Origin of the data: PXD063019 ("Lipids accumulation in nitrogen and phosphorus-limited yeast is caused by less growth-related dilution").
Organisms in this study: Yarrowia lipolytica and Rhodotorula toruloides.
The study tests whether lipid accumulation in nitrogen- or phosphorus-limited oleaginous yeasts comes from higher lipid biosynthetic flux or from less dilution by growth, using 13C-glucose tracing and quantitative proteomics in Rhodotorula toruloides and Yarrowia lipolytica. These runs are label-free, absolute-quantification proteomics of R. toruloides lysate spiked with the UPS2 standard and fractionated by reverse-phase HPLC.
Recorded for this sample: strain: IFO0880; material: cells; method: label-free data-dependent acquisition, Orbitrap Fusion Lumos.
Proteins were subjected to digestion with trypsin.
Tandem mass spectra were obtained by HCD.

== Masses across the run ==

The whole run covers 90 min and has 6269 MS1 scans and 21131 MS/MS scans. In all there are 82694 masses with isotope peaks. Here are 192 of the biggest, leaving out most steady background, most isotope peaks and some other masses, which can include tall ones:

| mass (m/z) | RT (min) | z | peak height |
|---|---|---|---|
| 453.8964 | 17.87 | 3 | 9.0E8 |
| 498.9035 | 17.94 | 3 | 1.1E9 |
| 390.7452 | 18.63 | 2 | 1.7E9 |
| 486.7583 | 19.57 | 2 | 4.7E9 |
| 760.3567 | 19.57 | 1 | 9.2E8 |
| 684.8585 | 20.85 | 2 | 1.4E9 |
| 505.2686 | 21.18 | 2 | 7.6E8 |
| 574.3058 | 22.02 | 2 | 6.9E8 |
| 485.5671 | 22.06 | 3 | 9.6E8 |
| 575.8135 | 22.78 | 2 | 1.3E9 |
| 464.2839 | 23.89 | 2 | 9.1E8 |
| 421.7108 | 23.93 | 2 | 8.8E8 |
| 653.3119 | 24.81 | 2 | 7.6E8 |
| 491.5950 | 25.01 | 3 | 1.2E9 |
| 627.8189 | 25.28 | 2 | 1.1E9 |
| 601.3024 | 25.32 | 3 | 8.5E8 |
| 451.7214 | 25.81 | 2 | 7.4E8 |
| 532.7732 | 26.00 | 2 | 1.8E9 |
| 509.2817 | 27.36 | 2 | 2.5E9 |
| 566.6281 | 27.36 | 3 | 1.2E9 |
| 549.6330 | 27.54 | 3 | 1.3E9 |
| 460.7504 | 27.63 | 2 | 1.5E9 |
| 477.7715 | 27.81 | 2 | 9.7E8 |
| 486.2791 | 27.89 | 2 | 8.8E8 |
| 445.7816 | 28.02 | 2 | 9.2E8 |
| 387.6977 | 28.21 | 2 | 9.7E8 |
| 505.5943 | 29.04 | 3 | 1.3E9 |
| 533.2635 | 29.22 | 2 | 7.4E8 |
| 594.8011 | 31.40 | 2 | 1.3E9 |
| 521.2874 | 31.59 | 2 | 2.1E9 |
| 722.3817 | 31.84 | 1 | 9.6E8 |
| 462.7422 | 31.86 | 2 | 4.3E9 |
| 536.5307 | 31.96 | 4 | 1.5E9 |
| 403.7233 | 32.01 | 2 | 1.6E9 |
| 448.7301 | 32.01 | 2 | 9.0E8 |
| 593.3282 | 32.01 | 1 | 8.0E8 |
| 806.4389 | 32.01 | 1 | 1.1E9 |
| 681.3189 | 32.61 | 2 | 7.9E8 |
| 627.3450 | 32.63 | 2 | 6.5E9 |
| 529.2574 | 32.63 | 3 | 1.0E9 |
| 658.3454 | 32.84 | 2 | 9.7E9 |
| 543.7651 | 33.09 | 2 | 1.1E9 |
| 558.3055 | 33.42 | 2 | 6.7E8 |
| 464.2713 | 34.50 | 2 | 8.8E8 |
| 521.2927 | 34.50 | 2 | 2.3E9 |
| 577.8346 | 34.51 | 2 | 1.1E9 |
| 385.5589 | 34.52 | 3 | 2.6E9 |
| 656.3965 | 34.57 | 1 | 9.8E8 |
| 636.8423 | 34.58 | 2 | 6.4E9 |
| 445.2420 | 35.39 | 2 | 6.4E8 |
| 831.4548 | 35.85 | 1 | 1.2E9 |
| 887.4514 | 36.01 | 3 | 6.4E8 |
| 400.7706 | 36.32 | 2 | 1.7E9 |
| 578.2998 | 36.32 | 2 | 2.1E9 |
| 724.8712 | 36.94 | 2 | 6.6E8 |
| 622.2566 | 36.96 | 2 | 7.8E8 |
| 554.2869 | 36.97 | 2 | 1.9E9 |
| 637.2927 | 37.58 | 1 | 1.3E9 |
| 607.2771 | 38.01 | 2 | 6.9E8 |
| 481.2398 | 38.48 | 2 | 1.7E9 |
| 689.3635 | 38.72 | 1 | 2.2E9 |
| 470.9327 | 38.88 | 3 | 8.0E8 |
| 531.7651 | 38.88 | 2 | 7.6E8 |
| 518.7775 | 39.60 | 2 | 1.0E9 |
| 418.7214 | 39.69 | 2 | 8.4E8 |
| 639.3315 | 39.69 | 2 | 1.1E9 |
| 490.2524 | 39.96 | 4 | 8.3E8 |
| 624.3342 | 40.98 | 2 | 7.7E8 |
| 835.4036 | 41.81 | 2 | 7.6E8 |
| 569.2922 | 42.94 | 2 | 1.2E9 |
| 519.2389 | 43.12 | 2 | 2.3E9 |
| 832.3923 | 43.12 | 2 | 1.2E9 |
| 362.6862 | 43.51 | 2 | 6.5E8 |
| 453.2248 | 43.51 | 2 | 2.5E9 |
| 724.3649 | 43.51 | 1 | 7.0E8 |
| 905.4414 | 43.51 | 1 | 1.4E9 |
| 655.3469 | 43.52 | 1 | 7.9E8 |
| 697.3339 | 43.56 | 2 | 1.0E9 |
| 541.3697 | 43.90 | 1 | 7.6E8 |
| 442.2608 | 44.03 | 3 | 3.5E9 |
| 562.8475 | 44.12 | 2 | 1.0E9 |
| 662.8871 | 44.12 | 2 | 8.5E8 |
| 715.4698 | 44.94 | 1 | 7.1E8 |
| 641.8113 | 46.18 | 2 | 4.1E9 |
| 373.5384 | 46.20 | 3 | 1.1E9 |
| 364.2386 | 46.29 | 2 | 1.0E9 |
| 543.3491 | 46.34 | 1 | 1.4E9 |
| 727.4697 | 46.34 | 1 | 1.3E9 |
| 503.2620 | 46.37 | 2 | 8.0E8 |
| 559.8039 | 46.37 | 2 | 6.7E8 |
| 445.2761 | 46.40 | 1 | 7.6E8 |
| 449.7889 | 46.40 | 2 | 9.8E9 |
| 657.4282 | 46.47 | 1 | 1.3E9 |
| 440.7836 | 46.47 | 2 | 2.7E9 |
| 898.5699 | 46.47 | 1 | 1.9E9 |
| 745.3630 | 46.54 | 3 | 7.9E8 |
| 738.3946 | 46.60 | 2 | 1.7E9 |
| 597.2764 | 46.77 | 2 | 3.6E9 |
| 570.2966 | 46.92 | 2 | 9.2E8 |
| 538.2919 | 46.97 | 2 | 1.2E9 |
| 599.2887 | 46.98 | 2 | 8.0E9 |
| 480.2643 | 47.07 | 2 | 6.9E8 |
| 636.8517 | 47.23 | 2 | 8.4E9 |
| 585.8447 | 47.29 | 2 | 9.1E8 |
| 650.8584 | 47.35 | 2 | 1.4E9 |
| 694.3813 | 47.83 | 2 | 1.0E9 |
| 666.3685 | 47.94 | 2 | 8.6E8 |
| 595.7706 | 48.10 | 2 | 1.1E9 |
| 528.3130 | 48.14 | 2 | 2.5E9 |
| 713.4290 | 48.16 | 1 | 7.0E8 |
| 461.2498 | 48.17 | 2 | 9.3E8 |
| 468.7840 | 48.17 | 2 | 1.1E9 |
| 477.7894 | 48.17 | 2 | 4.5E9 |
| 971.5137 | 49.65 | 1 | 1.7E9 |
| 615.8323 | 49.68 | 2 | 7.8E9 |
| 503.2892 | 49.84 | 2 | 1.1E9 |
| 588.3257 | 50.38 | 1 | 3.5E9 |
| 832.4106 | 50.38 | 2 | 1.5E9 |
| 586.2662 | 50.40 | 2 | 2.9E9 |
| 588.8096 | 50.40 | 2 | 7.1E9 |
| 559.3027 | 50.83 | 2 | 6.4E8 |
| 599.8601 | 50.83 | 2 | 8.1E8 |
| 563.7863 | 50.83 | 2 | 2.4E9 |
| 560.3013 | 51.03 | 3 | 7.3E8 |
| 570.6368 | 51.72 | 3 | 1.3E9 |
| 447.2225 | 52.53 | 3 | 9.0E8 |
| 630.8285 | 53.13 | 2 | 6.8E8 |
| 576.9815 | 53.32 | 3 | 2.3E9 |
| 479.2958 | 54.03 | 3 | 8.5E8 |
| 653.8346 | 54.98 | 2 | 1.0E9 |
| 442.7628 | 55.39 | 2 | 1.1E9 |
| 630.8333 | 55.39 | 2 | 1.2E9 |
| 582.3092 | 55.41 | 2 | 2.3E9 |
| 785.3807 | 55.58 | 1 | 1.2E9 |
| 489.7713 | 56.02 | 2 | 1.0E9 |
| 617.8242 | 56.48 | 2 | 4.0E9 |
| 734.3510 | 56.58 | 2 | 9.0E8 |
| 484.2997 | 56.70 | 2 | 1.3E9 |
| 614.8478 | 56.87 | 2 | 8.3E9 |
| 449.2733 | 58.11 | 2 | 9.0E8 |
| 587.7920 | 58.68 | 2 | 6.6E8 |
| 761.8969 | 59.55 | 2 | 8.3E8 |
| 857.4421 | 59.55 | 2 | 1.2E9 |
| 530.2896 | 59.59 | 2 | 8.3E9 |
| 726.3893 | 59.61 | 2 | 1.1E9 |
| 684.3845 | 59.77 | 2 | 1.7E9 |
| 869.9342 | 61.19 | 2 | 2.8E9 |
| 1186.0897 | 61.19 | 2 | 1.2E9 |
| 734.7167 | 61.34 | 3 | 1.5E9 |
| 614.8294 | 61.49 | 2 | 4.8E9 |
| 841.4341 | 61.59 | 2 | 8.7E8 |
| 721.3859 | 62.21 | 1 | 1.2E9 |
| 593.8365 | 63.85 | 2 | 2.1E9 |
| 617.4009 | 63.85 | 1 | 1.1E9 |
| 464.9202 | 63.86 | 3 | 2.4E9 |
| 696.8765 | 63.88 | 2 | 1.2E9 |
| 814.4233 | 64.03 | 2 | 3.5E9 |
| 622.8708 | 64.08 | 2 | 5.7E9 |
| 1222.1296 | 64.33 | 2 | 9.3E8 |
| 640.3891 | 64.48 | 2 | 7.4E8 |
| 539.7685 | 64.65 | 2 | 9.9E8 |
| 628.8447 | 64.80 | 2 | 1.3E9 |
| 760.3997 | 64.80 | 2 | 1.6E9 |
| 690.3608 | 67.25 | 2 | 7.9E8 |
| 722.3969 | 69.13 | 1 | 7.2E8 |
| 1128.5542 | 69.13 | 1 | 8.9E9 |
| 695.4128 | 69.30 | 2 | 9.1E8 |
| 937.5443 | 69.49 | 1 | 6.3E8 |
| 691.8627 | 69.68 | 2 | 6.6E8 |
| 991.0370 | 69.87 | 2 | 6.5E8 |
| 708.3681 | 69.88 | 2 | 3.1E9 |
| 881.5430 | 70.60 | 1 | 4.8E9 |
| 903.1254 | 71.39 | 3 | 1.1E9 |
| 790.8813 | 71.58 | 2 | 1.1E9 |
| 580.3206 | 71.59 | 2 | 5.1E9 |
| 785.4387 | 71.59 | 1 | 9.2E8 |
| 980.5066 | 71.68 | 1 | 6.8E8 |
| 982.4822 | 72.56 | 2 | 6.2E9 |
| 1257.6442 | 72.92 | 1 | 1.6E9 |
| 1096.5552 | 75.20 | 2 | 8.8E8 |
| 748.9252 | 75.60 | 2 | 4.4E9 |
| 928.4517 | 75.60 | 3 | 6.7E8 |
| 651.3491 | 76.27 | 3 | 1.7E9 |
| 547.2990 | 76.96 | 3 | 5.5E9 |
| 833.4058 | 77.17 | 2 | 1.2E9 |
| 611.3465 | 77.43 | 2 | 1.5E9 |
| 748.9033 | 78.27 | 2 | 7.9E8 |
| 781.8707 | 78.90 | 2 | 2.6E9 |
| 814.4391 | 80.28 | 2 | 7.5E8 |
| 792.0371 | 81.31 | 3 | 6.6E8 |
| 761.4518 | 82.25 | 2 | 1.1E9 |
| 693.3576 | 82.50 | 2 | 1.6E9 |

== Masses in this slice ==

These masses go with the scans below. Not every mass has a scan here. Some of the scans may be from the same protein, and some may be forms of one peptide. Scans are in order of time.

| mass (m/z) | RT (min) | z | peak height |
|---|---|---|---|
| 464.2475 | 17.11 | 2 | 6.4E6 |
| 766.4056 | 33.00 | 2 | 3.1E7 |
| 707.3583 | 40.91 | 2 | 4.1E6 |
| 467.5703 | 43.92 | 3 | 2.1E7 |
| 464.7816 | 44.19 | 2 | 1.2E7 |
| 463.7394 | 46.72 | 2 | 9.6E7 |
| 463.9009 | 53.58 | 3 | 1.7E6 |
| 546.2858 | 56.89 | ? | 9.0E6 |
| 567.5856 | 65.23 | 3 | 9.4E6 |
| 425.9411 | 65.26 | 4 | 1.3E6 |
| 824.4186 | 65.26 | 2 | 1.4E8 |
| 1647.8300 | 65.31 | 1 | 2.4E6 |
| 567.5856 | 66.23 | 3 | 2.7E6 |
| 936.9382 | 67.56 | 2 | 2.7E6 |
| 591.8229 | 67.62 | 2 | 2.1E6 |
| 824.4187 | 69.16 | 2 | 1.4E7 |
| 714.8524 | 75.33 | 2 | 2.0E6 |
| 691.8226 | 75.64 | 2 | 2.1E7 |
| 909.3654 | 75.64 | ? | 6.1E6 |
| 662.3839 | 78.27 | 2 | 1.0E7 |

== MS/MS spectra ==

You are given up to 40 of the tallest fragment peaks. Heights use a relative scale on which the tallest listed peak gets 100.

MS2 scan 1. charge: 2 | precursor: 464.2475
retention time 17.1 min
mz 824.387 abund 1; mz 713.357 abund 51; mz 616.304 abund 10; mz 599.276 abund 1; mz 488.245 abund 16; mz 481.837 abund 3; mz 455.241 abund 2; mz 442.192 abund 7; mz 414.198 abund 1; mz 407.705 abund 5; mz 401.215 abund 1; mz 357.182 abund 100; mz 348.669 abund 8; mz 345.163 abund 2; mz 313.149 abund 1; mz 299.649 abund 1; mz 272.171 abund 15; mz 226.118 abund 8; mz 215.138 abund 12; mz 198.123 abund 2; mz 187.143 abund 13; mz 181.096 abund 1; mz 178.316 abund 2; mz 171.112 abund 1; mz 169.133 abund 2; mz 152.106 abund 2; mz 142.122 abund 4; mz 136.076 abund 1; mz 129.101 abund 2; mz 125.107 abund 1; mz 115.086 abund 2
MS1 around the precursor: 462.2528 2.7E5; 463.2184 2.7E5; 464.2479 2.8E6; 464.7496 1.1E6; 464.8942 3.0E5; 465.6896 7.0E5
Interpretation: LTPQSEPR
Confidence: 99%
Annotation: 357.182 -> y6^2+ | 713.357 -> y6 | 488.245 -> y4 | 272.171 -> y2 | 187.143 -> a2 | 215.138 -> b2 | 616.304 -> y5 | 348.669 -> y6-NH3^2+ | 226.118 -> int. PQ | 442.192 -> int. PQSE | 407.705 -> y7^2+ | 455.241 -> precursor-H2O^2+ | 198.123 -> int. PQ-CO | 599.276 -> y5-NH3 | 401.215 -> y3 | 414.198 -> int. TPQS | 299.649 -> y5-H2O^2+ | 313.149 -> int. PQS

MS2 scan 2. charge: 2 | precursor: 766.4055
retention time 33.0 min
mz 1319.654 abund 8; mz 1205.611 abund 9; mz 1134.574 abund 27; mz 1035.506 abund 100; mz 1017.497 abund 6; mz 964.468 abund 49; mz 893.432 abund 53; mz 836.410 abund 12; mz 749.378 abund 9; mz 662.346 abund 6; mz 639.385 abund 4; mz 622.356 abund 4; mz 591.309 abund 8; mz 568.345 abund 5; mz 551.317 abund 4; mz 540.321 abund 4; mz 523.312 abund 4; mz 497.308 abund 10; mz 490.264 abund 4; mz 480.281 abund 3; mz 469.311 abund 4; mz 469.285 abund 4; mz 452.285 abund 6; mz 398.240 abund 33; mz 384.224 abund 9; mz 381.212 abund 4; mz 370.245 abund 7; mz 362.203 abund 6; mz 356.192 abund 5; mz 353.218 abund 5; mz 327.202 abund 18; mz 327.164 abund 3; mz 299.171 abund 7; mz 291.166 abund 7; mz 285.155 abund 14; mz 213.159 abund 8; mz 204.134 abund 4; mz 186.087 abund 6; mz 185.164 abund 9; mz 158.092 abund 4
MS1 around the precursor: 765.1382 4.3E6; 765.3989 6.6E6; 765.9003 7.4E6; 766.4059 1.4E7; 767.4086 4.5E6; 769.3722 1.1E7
Interpretation: VLNAVAAGSSATQASGK
Confidence: 99%
Annotation: 1035.506 -> y12 | 893.432 -> y10 | 964.468 -> y11 | 398.240 -> b4 | 1134.574 -> y13 | 327.202 -> b3 | 285.155 -> int. NAV | 836.410 -> y9 | 497.308 -> b5 | 749.378 -> y8 | 1205.611 -> y14 | 185.164 -> a2 | 213.159 -> b2 | 591.309 -> y6 | 1319.654 -> y15 | 299.171 -> int. LNA | 291.166 -> y3 | 370.245 -> a4 | 662.346 -> y7 | 186.087 -> int. NA | 362.203 -> y4 | 1017.497 -> y12-H2O | 568.345 -> b6 | 356.192 -> int. NAVA | 469.311 -> a5 | 381.212 -> b4-NH3 | 622.356 -> b7-NH3 | 158.092 -> int. NA-CO | 639.385 -> b7 | 551.317 -> b6-NH3 | 490.264 -> y5 | 204.134 -> y2 | 480.281 -> b5-NH3

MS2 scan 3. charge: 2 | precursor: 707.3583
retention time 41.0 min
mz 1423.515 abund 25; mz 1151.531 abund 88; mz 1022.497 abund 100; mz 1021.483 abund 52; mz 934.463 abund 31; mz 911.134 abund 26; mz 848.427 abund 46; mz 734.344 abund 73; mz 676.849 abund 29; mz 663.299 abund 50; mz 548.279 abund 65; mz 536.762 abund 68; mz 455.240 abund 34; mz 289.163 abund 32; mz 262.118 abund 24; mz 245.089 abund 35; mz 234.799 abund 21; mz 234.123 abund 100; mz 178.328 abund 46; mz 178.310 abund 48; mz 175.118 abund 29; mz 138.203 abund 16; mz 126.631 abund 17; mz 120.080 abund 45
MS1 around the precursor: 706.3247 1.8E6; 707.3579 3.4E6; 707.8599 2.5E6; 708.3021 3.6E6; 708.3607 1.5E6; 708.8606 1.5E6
Interpretation: unassigned

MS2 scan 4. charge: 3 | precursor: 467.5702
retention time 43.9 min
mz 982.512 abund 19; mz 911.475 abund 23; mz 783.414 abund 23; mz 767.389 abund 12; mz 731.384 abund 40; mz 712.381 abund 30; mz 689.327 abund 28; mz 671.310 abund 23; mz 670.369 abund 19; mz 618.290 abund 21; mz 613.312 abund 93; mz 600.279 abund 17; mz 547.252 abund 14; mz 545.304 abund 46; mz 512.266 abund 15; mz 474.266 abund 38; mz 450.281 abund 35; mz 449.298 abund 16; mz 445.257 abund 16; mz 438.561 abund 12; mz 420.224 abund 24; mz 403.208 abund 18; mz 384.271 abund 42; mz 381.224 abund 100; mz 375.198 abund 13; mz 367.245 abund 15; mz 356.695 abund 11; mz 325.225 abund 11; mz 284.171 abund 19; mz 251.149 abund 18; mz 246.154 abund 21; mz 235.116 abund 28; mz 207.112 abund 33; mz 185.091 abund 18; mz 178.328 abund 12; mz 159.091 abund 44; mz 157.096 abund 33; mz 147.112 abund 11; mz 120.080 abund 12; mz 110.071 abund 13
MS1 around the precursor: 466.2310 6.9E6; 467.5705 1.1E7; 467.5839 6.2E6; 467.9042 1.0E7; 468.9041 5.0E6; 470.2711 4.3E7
Interpretation: SPSFAGAAVTMPHK
Confidence: 99%
Annotation: 381.224 -> y3 | 613.312 -> y5 | 157.096 -> a2 | 712.381 -> y6 | 689.327 -> b8 | 911.475 -> y9 | 783.414 -> y7 | 671.310 -> b8-H2O | 618.290 -> b7 | 982.512 -> y10 | 284.171 -> y2 | 185.091 -> b2 | 600.279 -> b7-H2O | 512.266 -> y4 | 547.252 -> b6 | 110.071 -> immonium H | 120.080 -> immonium F | 438.561 -> y13^3+ | 356.695 -> y6^2+ | 147.112 -> y1
Probably co-isolated: LHPPPQWAVEAR/3 at m/z 467.58, with 246.154 -> y2 | 251.149 -> b2 | 375.198 -> y3 | 445.257 -> b4 | 474.266 -> y4 | 545.304 -> y5 | 670.369 -> b6 | 731.384 -> y6

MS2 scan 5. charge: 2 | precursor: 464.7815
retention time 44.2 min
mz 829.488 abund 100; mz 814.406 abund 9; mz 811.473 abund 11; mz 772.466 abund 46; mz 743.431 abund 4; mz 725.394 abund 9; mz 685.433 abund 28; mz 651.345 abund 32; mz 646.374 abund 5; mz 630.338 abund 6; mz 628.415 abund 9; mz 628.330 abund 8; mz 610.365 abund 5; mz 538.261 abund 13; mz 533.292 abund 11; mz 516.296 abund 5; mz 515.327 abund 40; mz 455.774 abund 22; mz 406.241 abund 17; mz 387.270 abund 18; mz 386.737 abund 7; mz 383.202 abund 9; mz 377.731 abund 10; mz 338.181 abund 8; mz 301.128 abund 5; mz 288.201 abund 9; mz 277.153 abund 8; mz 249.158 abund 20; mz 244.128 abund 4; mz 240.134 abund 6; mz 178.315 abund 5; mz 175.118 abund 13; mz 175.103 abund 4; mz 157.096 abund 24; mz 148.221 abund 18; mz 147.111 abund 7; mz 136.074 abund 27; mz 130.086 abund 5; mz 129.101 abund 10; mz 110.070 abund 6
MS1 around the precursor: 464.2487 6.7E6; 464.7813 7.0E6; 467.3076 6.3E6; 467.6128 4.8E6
Interpretation: VGSGLQVLR
Confidence: 99%
Annotation: 829.488 -> y8 | 772.466 -> y7 | 515.327 -> y4 | 685.433 -> y6 | 157.096 -> b2 | 455.774 -> precursor-H2O^2+ | 387.270 -> y3 | 406.241 -> y8-H2O^2+ | 175.118 -> y1 | 811.473 -> y8-H2O | 377.731 -> y7-H2O^2+ | 129.101 -> a2 | 288.201 -> y2 | 628.415 -> y5 | 386.737 -> y7^2+ | 244.128 -> b3

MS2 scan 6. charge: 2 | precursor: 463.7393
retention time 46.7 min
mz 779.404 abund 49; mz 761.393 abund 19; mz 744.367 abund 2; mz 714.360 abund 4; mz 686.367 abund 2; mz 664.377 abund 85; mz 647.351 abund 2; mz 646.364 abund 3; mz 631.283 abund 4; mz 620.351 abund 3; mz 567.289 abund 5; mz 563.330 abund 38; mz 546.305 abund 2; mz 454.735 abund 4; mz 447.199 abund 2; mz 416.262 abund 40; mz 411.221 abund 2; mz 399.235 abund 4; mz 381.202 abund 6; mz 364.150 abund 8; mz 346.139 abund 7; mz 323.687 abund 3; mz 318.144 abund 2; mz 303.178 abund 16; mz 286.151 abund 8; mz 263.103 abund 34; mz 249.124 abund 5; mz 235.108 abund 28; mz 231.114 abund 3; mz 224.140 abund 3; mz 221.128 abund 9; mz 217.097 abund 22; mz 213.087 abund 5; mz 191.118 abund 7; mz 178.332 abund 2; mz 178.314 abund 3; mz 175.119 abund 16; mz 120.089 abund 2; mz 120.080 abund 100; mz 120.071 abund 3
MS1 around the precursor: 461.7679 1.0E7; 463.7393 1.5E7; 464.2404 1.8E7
Interpretation: FDTFIQR
Confidence: 99%
Annotation: 120.080 -> immonium F | 664.377 -> y5 | 779.404 -> y6 | 416.262 -> y3 | 563.330 -> y4 | 263.103 -> b2 | 235.108 -> a2 | 761.393 -> y6-H2O | 175.119 -> y1 | 303.178 -> y2 | 221.128 -> int. TF-CO | 364.150 -> b3 | 286.151 -> y2-NH3 | 346.139 -> b3-H2O | 381.202 -> y6-H2O^2+ | 249.124 -> int. TF | 399.235 -> y3-NH3 | 454.735 -> precursor-H2O^2+ | 646.364 -> y5-H2O | 323.687 -> y5-H2O^2+ | 231.114 -> int. TF-H2O | 647.351 -> y5-NH3 | 546.305 -> y4-NH3

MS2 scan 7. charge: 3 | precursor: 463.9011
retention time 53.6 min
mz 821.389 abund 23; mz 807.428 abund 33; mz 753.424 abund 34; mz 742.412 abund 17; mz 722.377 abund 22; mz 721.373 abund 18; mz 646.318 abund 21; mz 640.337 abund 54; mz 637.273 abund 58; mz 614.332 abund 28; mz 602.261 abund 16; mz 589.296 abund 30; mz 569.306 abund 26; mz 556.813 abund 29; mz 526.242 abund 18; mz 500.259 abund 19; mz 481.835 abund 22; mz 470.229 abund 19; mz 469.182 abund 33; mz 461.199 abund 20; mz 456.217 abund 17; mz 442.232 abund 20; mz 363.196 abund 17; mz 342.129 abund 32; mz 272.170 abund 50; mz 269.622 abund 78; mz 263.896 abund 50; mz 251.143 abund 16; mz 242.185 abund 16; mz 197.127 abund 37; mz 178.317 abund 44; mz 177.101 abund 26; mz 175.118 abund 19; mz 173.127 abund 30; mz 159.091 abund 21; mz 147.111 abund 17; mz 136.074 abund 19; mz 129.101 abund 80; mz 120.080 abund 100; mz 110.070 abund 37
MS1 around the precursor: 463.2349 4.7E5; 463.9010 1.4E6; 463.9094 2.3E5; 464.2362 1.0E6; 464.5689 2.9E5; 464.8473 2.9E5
Interpretation: unidentified

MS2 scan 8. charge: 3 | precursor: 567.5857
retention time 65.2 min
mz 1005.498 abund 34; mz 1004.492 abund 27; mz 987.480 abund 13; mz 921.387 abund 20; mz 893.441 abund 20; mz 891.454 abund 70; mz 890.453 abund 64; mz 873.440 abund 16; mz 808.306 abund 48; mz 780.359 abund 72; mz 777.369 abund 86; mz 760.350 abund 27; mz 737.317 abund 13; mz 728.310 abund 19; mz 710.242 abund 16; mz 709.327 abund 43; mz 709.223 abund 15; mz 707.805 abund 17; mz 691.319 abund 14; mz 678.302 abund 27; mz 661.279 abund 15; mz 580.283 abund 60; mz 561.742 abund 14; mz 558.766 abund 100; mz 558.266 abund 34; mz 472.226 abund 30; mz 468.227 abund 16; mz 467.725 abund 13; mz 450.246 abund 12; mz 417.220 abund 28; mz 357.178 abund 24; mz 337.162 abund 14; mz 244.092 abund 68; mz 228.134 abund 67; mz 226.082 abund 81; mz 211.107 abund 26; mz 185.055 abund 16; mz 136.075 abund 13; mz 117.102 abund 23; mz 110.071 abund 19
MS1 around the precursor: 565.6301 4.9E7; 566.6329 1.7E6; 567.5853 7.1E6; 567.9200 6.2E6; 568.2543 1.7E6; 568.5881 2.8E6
Interpretation: VQEALDVLAEYNQR + an iron(III) ion in place of three protons (+52.911 Da) (site open)
Confidence: 90%
Annotation: 780.359 -> y6 | 228.134 -> b2 | 580.283 -> y4 | 808.306 -> b7 | 709.327 -> y5 | 417.220 -> y3 | 211.107 -> b2-NH3 | 357.178 -> b3 | 921.387 -> b8 | 893.441 -> y7 | 728.310 -> y12-H2O^2+ | 709.223 -> b6 | 691.319 -> y5-H2O | 737.317 -> y12^2+ | 136.075 -> immonium Y

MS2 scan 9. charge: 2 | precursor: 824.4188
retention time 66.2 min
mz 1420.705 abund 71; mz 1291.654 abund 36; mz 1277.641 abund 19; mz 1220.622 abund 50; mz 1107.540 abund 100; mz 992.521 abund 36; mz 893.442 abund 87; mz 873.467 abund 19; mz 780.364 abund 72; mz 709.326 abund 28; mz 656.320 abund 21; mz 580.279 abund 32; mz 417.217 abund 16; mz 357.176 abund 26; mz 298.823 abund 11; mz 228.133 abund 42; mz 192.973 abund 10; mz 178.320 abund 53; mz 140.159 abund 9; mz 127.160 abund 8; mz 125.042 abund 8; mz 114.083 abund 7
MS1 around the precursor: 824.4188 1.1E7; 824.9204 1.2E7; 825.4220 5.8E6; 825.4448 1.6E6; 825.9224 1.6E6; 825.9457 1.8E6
Against scan 8, this peptide measures about 52.91 Da lighter. Shared peaks include that scan's b2, b3, y3, y4, y5, y6 and y7. Moved by the same mass: that scan's b6 to 656.320.
Interpretation: VQEALDVLAEYNQR
Confidence: 99%
Annotation: 1107.540 -> y9 | 893.442 -> y7 | 780.364 -> y6 | 1420.705 -> y12 | 1220.622 -> y10 | 228.133 -> b2 | 992.521 -> y8 | 1291.654 -> y11 | 580.279 -> y4 | 709.326 -> y5 | 357.176 -> b3 | 656.320 -> b6 | 417.217 -> y3

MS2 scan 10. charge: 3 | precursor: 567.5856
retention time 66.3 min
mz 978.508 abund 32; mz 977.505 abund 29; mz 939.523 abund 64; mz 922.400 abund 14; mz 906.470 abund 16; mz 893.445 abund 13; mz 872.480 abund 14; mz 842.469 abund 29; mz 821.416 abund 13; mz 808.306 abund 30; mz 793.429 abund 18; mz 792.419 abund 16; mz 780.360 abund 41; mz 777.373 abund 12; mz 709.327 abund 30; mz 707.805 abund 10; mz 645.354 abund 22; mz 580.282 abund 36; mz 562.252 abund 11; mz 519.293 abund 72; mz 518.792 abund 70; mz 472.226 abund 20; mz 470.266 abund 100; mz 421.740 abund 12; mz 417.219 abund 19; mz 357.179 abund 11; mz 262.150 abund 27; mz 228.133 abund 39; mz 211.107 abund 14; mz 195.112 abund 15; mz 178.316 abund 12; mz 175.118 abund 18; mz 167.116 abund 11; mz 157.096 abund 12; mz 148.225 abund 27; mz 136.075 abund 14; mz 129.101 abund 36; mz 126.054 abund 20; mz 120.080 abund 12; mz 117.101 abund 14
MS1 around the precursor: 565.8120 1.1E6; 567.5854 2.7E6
The same precursor as scan 8. The peaks in common include that scan's b2, b3, b7, y3, y4, y5, y6 and y7.
Interpretation: VQEALDVLAEYNQR plus an iron(III) ion in place of three protons (+52.911 Da), site not determined
Confidence: 90%
Annotation: 780.360 -> y6 | 228.133 -> b2 | 580.282 -> y4 | 709.327 -> y5 | 808.306 -> b7 | 417.219 -> y3 | 175.118 -> y1 | 136.075 -> immonium Y | 211.107 -> b2-NH3 | 893.445 -> y7 | 357.179 -> b3

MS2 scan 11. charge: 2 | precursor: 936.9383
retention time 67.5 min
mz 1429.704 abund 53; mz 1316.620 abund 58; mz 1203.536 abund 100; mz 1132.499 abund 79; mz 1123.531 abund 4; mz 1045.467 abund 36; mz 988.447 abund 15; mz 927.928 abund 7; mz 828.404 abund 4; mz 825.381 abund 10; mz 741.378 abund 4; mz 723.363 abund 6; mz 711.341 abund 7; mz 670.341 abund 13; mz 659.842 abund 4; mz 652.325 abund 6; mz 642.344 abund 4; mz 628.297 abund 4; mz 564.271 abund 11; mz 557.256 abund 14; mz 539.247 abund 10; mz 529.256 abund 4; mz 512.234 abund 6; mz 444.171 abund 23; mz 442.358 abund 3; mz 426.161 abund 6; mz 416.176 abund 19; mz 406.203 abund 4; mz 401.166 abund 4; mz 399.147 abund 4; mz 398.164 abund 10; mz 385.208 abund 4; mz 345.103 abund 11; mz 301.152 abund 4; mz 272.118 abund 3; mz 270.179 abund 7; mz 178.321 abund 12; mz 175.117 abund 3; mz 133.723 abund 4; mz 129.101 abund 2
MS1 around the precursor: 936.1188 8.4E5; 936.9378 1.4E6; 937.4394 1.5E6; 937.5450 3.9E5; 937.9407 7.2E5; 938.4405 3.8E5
Interpretation: IAVDRDASFC[+125.0477]PHAMSK
Confidence: 90%
Annotation: 1203.536 -> b10 | 1132.499 -> y9 | 1045.467 -> y8 | 670.341 -> b6 | 927.928 -> precursor-H2O^2+ | 652.325 -> y6-H2O | 723.363 -> b7-H2O | 741.378 -> b7 | 828.404 -> b8 | 406.203 -> b8-NH3^2+ | 129.101 -> y1-H2O

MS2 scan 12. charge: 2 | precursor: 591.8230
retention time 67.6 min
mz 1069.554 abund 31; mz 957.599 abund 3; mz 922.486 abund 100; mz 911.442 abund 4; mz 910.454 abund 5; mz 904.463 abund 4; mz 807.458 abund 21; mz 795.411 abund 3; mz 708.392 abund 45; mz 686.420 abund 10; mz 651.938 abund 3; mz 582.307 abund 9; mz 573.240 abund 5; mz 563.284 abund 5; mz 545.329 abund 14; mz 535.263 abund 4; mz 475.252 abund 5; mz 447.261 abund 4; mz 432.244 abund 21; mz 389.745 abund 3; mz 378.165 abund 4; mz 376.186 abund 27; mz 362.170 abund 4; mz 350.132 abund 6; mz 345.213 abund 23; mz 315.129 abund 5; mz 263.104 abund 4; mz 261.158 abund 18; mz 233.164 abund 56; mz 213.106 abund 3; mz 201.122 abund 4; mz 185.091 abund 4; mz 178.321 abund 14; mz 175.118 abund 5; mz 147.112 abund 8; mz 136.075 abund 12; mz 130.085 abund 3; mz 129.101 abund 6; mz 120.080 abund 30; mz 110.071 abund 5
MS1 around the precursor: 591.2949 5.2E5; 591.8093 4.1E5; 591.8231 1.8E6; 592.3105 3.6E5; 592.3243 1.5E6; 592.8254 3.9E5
Interpretation: LFDVYLSPTK
Confidence: 99%
Annotation: 922.486 -> y8 | 233.164 -> a2 | 708.392 -> y6 | 1069.554 -> y9 | 120.080 -> immonium F | 376.186 -> b3 | 345.213 -> y3 | 807.458 -> y7 | 432.244 -> y4 | 261.158 -> b2 | 545.329 -> y5 | 136.075 -> immonium Y | 147.112 -> y1 | 129.101 -> y1-H2O | 475.252 -> b4 | 263.104 -> int. FD | 362.170 -> int. FDV | 447.261 -> a4 | 201.122 -> int. LS | 378.165 -> int. DVY | 185.091 -> int. SP | 130.085 -> y1-NH3

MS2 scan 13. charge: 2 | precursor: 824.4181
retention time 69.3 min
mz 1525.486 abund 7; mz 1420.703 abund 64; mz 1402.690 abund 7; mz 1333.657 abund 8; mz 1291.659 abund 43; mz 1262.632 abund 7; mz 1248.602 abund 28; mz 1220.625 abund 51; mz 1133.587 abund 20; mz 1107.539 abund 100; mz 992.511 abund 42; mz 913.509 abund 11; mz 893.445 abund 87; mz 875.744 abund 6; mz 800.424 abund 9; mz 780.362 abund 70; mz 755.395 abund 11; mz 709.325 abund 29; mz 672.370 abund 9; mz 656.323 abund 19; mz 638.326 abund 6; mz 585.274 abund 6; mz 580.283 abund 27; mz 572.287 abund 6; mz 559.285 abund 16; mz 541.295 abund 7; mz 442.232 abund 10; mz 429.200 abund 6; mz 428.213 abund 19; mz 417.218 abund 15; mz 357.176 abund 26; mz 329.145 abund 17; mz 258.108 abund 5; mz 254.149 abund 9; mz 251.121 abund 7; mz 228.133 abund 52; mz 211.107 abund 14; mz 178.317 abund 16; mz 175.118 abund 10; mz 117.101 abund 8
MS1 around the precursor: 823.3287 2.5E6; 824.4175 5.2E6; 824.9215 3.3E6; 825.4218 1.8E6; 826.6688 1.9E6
Same precursor as scan 9, but 3 min later. The peaks in common include that scan's y5, y6, y7, y8, y9, y10, y11 and y12.
Interpretation: VQEALDVLAEYNQR
Confidence: 99%
Annotation: 1107.539 -> y9 | 893.445 -> y7 | 780.362 -> y6 | 1420.703 -> y12 | 228.133 -> b2 | 1220.625 -> y10 | 1291.659 -> y11 | 992.511 -> y8 | 709.325 -> y5 | 580.283 -> y4 | 357.176 -> b3 | 656.323 -> b6 | 428.213 -> b4 | 329.145 -> int. QEA | 417.218 -> y3 | 211.107 -> b2-NH3 | 755.395 -> b7 | 175.118 -> y1 | 442.232 -> int. QEAL | 1402.690 -> y12-H2O | 541.295 -> b5 | 429.200 -> int. EALD | 258.108 -> int. QE

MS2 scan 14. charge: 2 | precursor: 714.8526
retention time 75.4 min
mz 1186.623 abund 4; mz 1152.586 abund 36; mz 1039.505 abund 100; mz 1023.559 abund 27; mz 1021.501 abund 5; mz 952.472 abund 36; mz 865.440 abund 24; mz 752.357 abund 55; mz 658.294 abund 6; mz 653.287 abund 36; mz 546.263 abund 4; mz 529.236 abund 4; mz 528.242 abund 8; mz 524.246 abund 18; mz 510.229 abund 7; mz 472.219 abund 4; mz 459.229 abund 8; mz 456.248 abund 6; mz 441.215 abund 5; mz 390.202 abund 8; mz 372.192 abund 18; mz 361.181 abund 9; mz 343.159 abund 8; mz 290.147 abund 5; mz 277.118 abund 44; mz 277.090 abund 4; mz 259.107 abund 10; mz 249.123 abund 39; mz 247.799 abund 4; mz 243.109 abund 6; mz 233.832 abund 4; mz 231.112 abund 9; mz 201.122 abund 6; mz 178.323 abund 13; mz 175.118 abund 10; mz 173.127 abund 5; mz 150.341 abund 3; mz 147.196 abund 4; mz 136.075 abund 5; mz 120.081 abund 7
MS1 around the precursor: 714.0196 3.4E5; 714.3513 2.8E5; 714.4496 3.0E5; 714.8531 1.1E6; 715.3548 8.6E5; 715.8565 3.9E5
Interpretation: EFISSLVEYADR
Confidence: 99%
Annotation: 1039.505 -> y9 | 752.357 -> y6 | 277.118 -> b2 | 249.123 -> a2 | 1152.586 -> y10 | 653.287 -> y5 | 952.472 -> y8 | 865.440 -> y7 | 524.246 -> y4 | 372.192 -> b3-H2O | 175.118 -> y1 | 259.107 -> b2-H2O | 361.181 -> y3 | 390.202 -> b3 | 120.081 -> immonium F | 201.122 -> int. IS | 290.147 -> y2 | 1021.501 -> y9-H2O | 136.075 -> immonium Y | 173.127 -> int. IS-CO

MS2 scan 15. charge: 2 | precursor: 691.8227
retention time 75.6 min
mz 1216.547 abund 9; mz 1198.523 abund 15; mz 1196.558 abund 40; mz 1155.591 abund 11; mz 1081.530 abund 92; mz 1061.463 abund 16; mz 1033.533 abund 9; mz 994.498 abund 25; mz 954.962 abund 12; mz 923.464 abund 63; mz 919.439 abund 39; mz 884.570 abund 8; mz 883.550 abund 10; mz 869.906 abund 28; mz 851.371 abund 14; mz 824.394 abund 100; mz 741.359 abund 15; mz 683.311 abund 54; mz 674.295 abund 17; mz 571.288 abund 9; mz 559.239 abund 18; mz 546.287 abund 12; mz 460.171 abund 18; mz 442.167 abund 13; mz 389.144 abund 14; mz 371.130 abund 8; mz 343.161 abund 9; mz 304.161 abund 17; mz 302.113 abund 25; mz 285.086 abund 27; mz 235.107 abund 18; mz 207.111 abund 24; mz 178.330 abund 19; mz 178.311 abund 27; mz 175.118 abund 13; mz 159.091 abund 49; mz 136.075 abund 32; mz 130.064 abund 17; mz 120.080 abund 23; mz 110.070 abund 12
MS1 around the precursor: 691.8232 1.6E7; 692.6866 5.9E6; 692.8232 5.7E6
Interpretation: WDSAVMFLEER
Confidence: 99%
Annotation: 824.394 -> y6 | 1081.530 -> y9 | 923.464 -> y7 | 683.311 -> precursor-NH3^2+ | 159.091 -> immonium W | 1196.558 -> y10 | 994.498 -> y8 | 302.113 -> b2 | 120.080 -> immonium F | 304.161 -> y2 | 1061.463 -> b9-H2O | 389.144 -> b3 | 175.118 -> y1 | 442.167 -> b4-H2O | 546.287 -> y4 | 371.130 -> b3-H2O

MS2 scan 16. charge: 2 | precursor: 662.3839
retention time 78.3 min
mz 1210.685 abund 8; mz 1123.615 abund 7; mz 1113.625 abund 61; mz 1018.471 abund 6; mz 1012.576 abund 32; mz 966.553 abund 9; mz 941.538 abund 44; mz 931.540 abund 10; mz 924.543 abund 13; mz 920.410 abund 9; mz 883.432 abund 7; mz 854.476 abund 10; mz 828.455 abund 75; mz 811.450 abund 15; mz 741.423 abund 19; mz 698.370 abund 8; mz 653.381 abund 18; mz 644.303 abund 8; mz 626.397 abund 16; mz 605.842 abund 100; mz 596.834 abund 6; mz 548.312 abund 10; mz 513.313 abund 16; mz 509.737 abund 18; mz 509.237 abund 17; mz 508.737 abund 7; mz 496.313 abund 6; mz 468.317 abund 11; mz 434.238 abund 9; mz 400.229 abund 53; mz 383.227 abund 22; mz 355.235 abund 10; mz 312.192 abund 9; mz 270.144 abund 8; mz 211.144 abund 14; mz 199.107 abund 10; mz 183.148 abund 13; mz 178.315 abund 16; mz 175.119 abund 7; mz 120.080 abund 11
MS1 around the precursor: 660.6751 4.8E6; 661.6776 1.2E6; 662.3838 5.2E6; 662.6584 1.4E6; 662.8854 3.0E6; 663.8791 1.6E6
Interpretation: LPTALSDLLPQR
Confidence: 99%
Annotation: 605.842 -> y11^2+ | 828.455 -> y7 | 1113.625 -> y10 | 400.229 -> y3 | 941.538 -> y8 | 1012.576 -> y9 | 383.227 -> b4 | 741.423 -> y6 | 653.381 -> precursor-H2O^2+ | 513.313 -> y4 | 626.397 -> y5 | 811.450 -> b8 | 211.144 -> b2 | 924.543 -> b9 | 183.148 -> a2 | 468.317 -> a5 | 355.235 -> a4 | 199.107 -> int. PT | 548.312 -> y10-H2O^2+ | 312.192 -> b3 | 1210.685 -> y11 | 698.370 -> b7 | 270.144 -> int. PTA | 175.119 -> y1 | 596.834 -> y11-H2O^2+ | 496.313 -> b5

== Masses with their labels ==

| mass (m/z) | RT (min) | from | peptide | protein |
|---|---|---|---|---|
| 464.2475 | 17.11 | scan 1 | LTPQSEPR | Protein transport protein SEC22 (A0A2T0ABN3) |
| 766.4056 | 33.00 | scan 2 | VLNAVAAGSSATQASGK | methylisocitrate lyase (A0A0K3CIB4) |
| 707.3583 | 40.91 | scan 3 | not assigned | - |
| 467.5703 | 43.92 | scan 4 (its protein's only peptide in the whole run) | SPSFAGAAVTMPHK | BY PROTMAP: gi|472583678|gb|EMS21302.1| pentafunctional AROM polypeptide [Rhodosporidium toruloides NP11] gi|647403278|emb|CDR49420.1| RHTO0S26e01376g1_1 [Rhodosporidium toruloides] (A0A0K3CH78) (rests on one peptide) |
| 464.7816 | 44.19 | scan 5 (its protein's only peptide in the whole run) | VGSGLQVLR | BY PROTMAP: gi|472587278|gb|EMS24777.1| long-chain acyl-CoA synthetase [Rhodosporidium toruloides NP11] gi|647401205|emb|CDR47287.1| RHTO0S14e01618g1_1 [Rhodosporidium toruloides] (A0A0K3CA61) (rests on one peptide) |
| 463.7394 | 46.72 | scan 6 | FDTFIQR | Protein transport protein SEC22 (A0A2T0ABN3) |
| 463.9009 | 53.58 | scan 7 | not assigned | - |
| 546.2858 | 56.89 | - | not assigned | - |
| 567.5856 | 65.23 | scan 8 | VQEALDVLAEYNQR + an iron(III) ion in place of three protons (+52.911 Da) (site open) | Polyadenylate-binding protein (A0A2T0A8G4) |
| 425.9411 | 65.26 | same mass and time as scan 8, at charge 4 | VQEALDVLAEYNQR with an iron(III) ion in place of three protons (+52.911 Da); the site is not settled | Polyadenylate-binding protein (A0A2T0A8G4) |
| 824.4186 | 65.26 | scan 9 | VQEALDVLAEYNQR | Polyadenylate-binding protein (A0A2T0A8G4) |
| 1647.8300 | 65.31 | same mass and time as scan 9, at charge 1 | VQEALDVLAEYNQR | Polyadenylate-binding protein (A0A2T0A8G4) |
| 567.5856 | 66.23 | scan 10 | VQEALDVLAEYNQR, carrying an iron(III) ion in place of three protons (+52.911 Da) at an undetermined site | Polyadenylate-binding protein (A0A2T0A8G4) |
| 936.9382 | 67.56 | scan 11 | IAVDRDASFC[+125.0477]PHAMSK | histidine kinase (A0A0K3CCU0) |
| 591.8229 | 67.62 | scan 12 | LFDVYLSPTK | methylisocitrate lyase (A0A0K3CIB4) |
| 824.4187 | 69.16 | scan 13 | VQEALDVLAEYNQR | Polyadenylate-binding protein (A0A2T0A8G4) |
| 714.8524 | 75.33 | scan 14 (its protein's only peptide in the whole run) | EFISSLVEYADR | BY PROTMAP: gi|647398886|emb|CDR43153.1| RHTO0S07e08900g1_1 [Rhodosporidium toruloides] (A0A0K3CGG3) (rests on one peptide) |
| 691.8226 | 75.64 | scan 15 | WDSAVMFLEER | RNA polymerase II-associated protein 3 (A0A2S9ZX58) |
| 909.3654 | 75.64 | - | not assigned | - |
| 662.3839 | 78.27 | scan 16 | LPTALSDLLPQR | histidine kinase (A0A0K3CCU0) |

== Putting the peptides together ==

- Scans 1 and 6: 2 peptides of Protein transport protein SEC22 (AAT19DRAFT_14417, A0A2T0ABN3). These scans cover residues 76-83 and 149-155 of its 259 residues.
- Scans 2 and 12: 2 peptides of methylisocitrate lyase (FGENESH: predicted gene_5.362, A0A0K3CIB4). These scans cover residues 716-725 and 1458-1474 of its 1481 residues.
- Scans 11 and 16: 2 peptides of histidine kinase (FGENESH: predicted gene_5.134, A0A0K3CCU0). These scans cover residues 217-232 and 499-510 of its 1025 residues.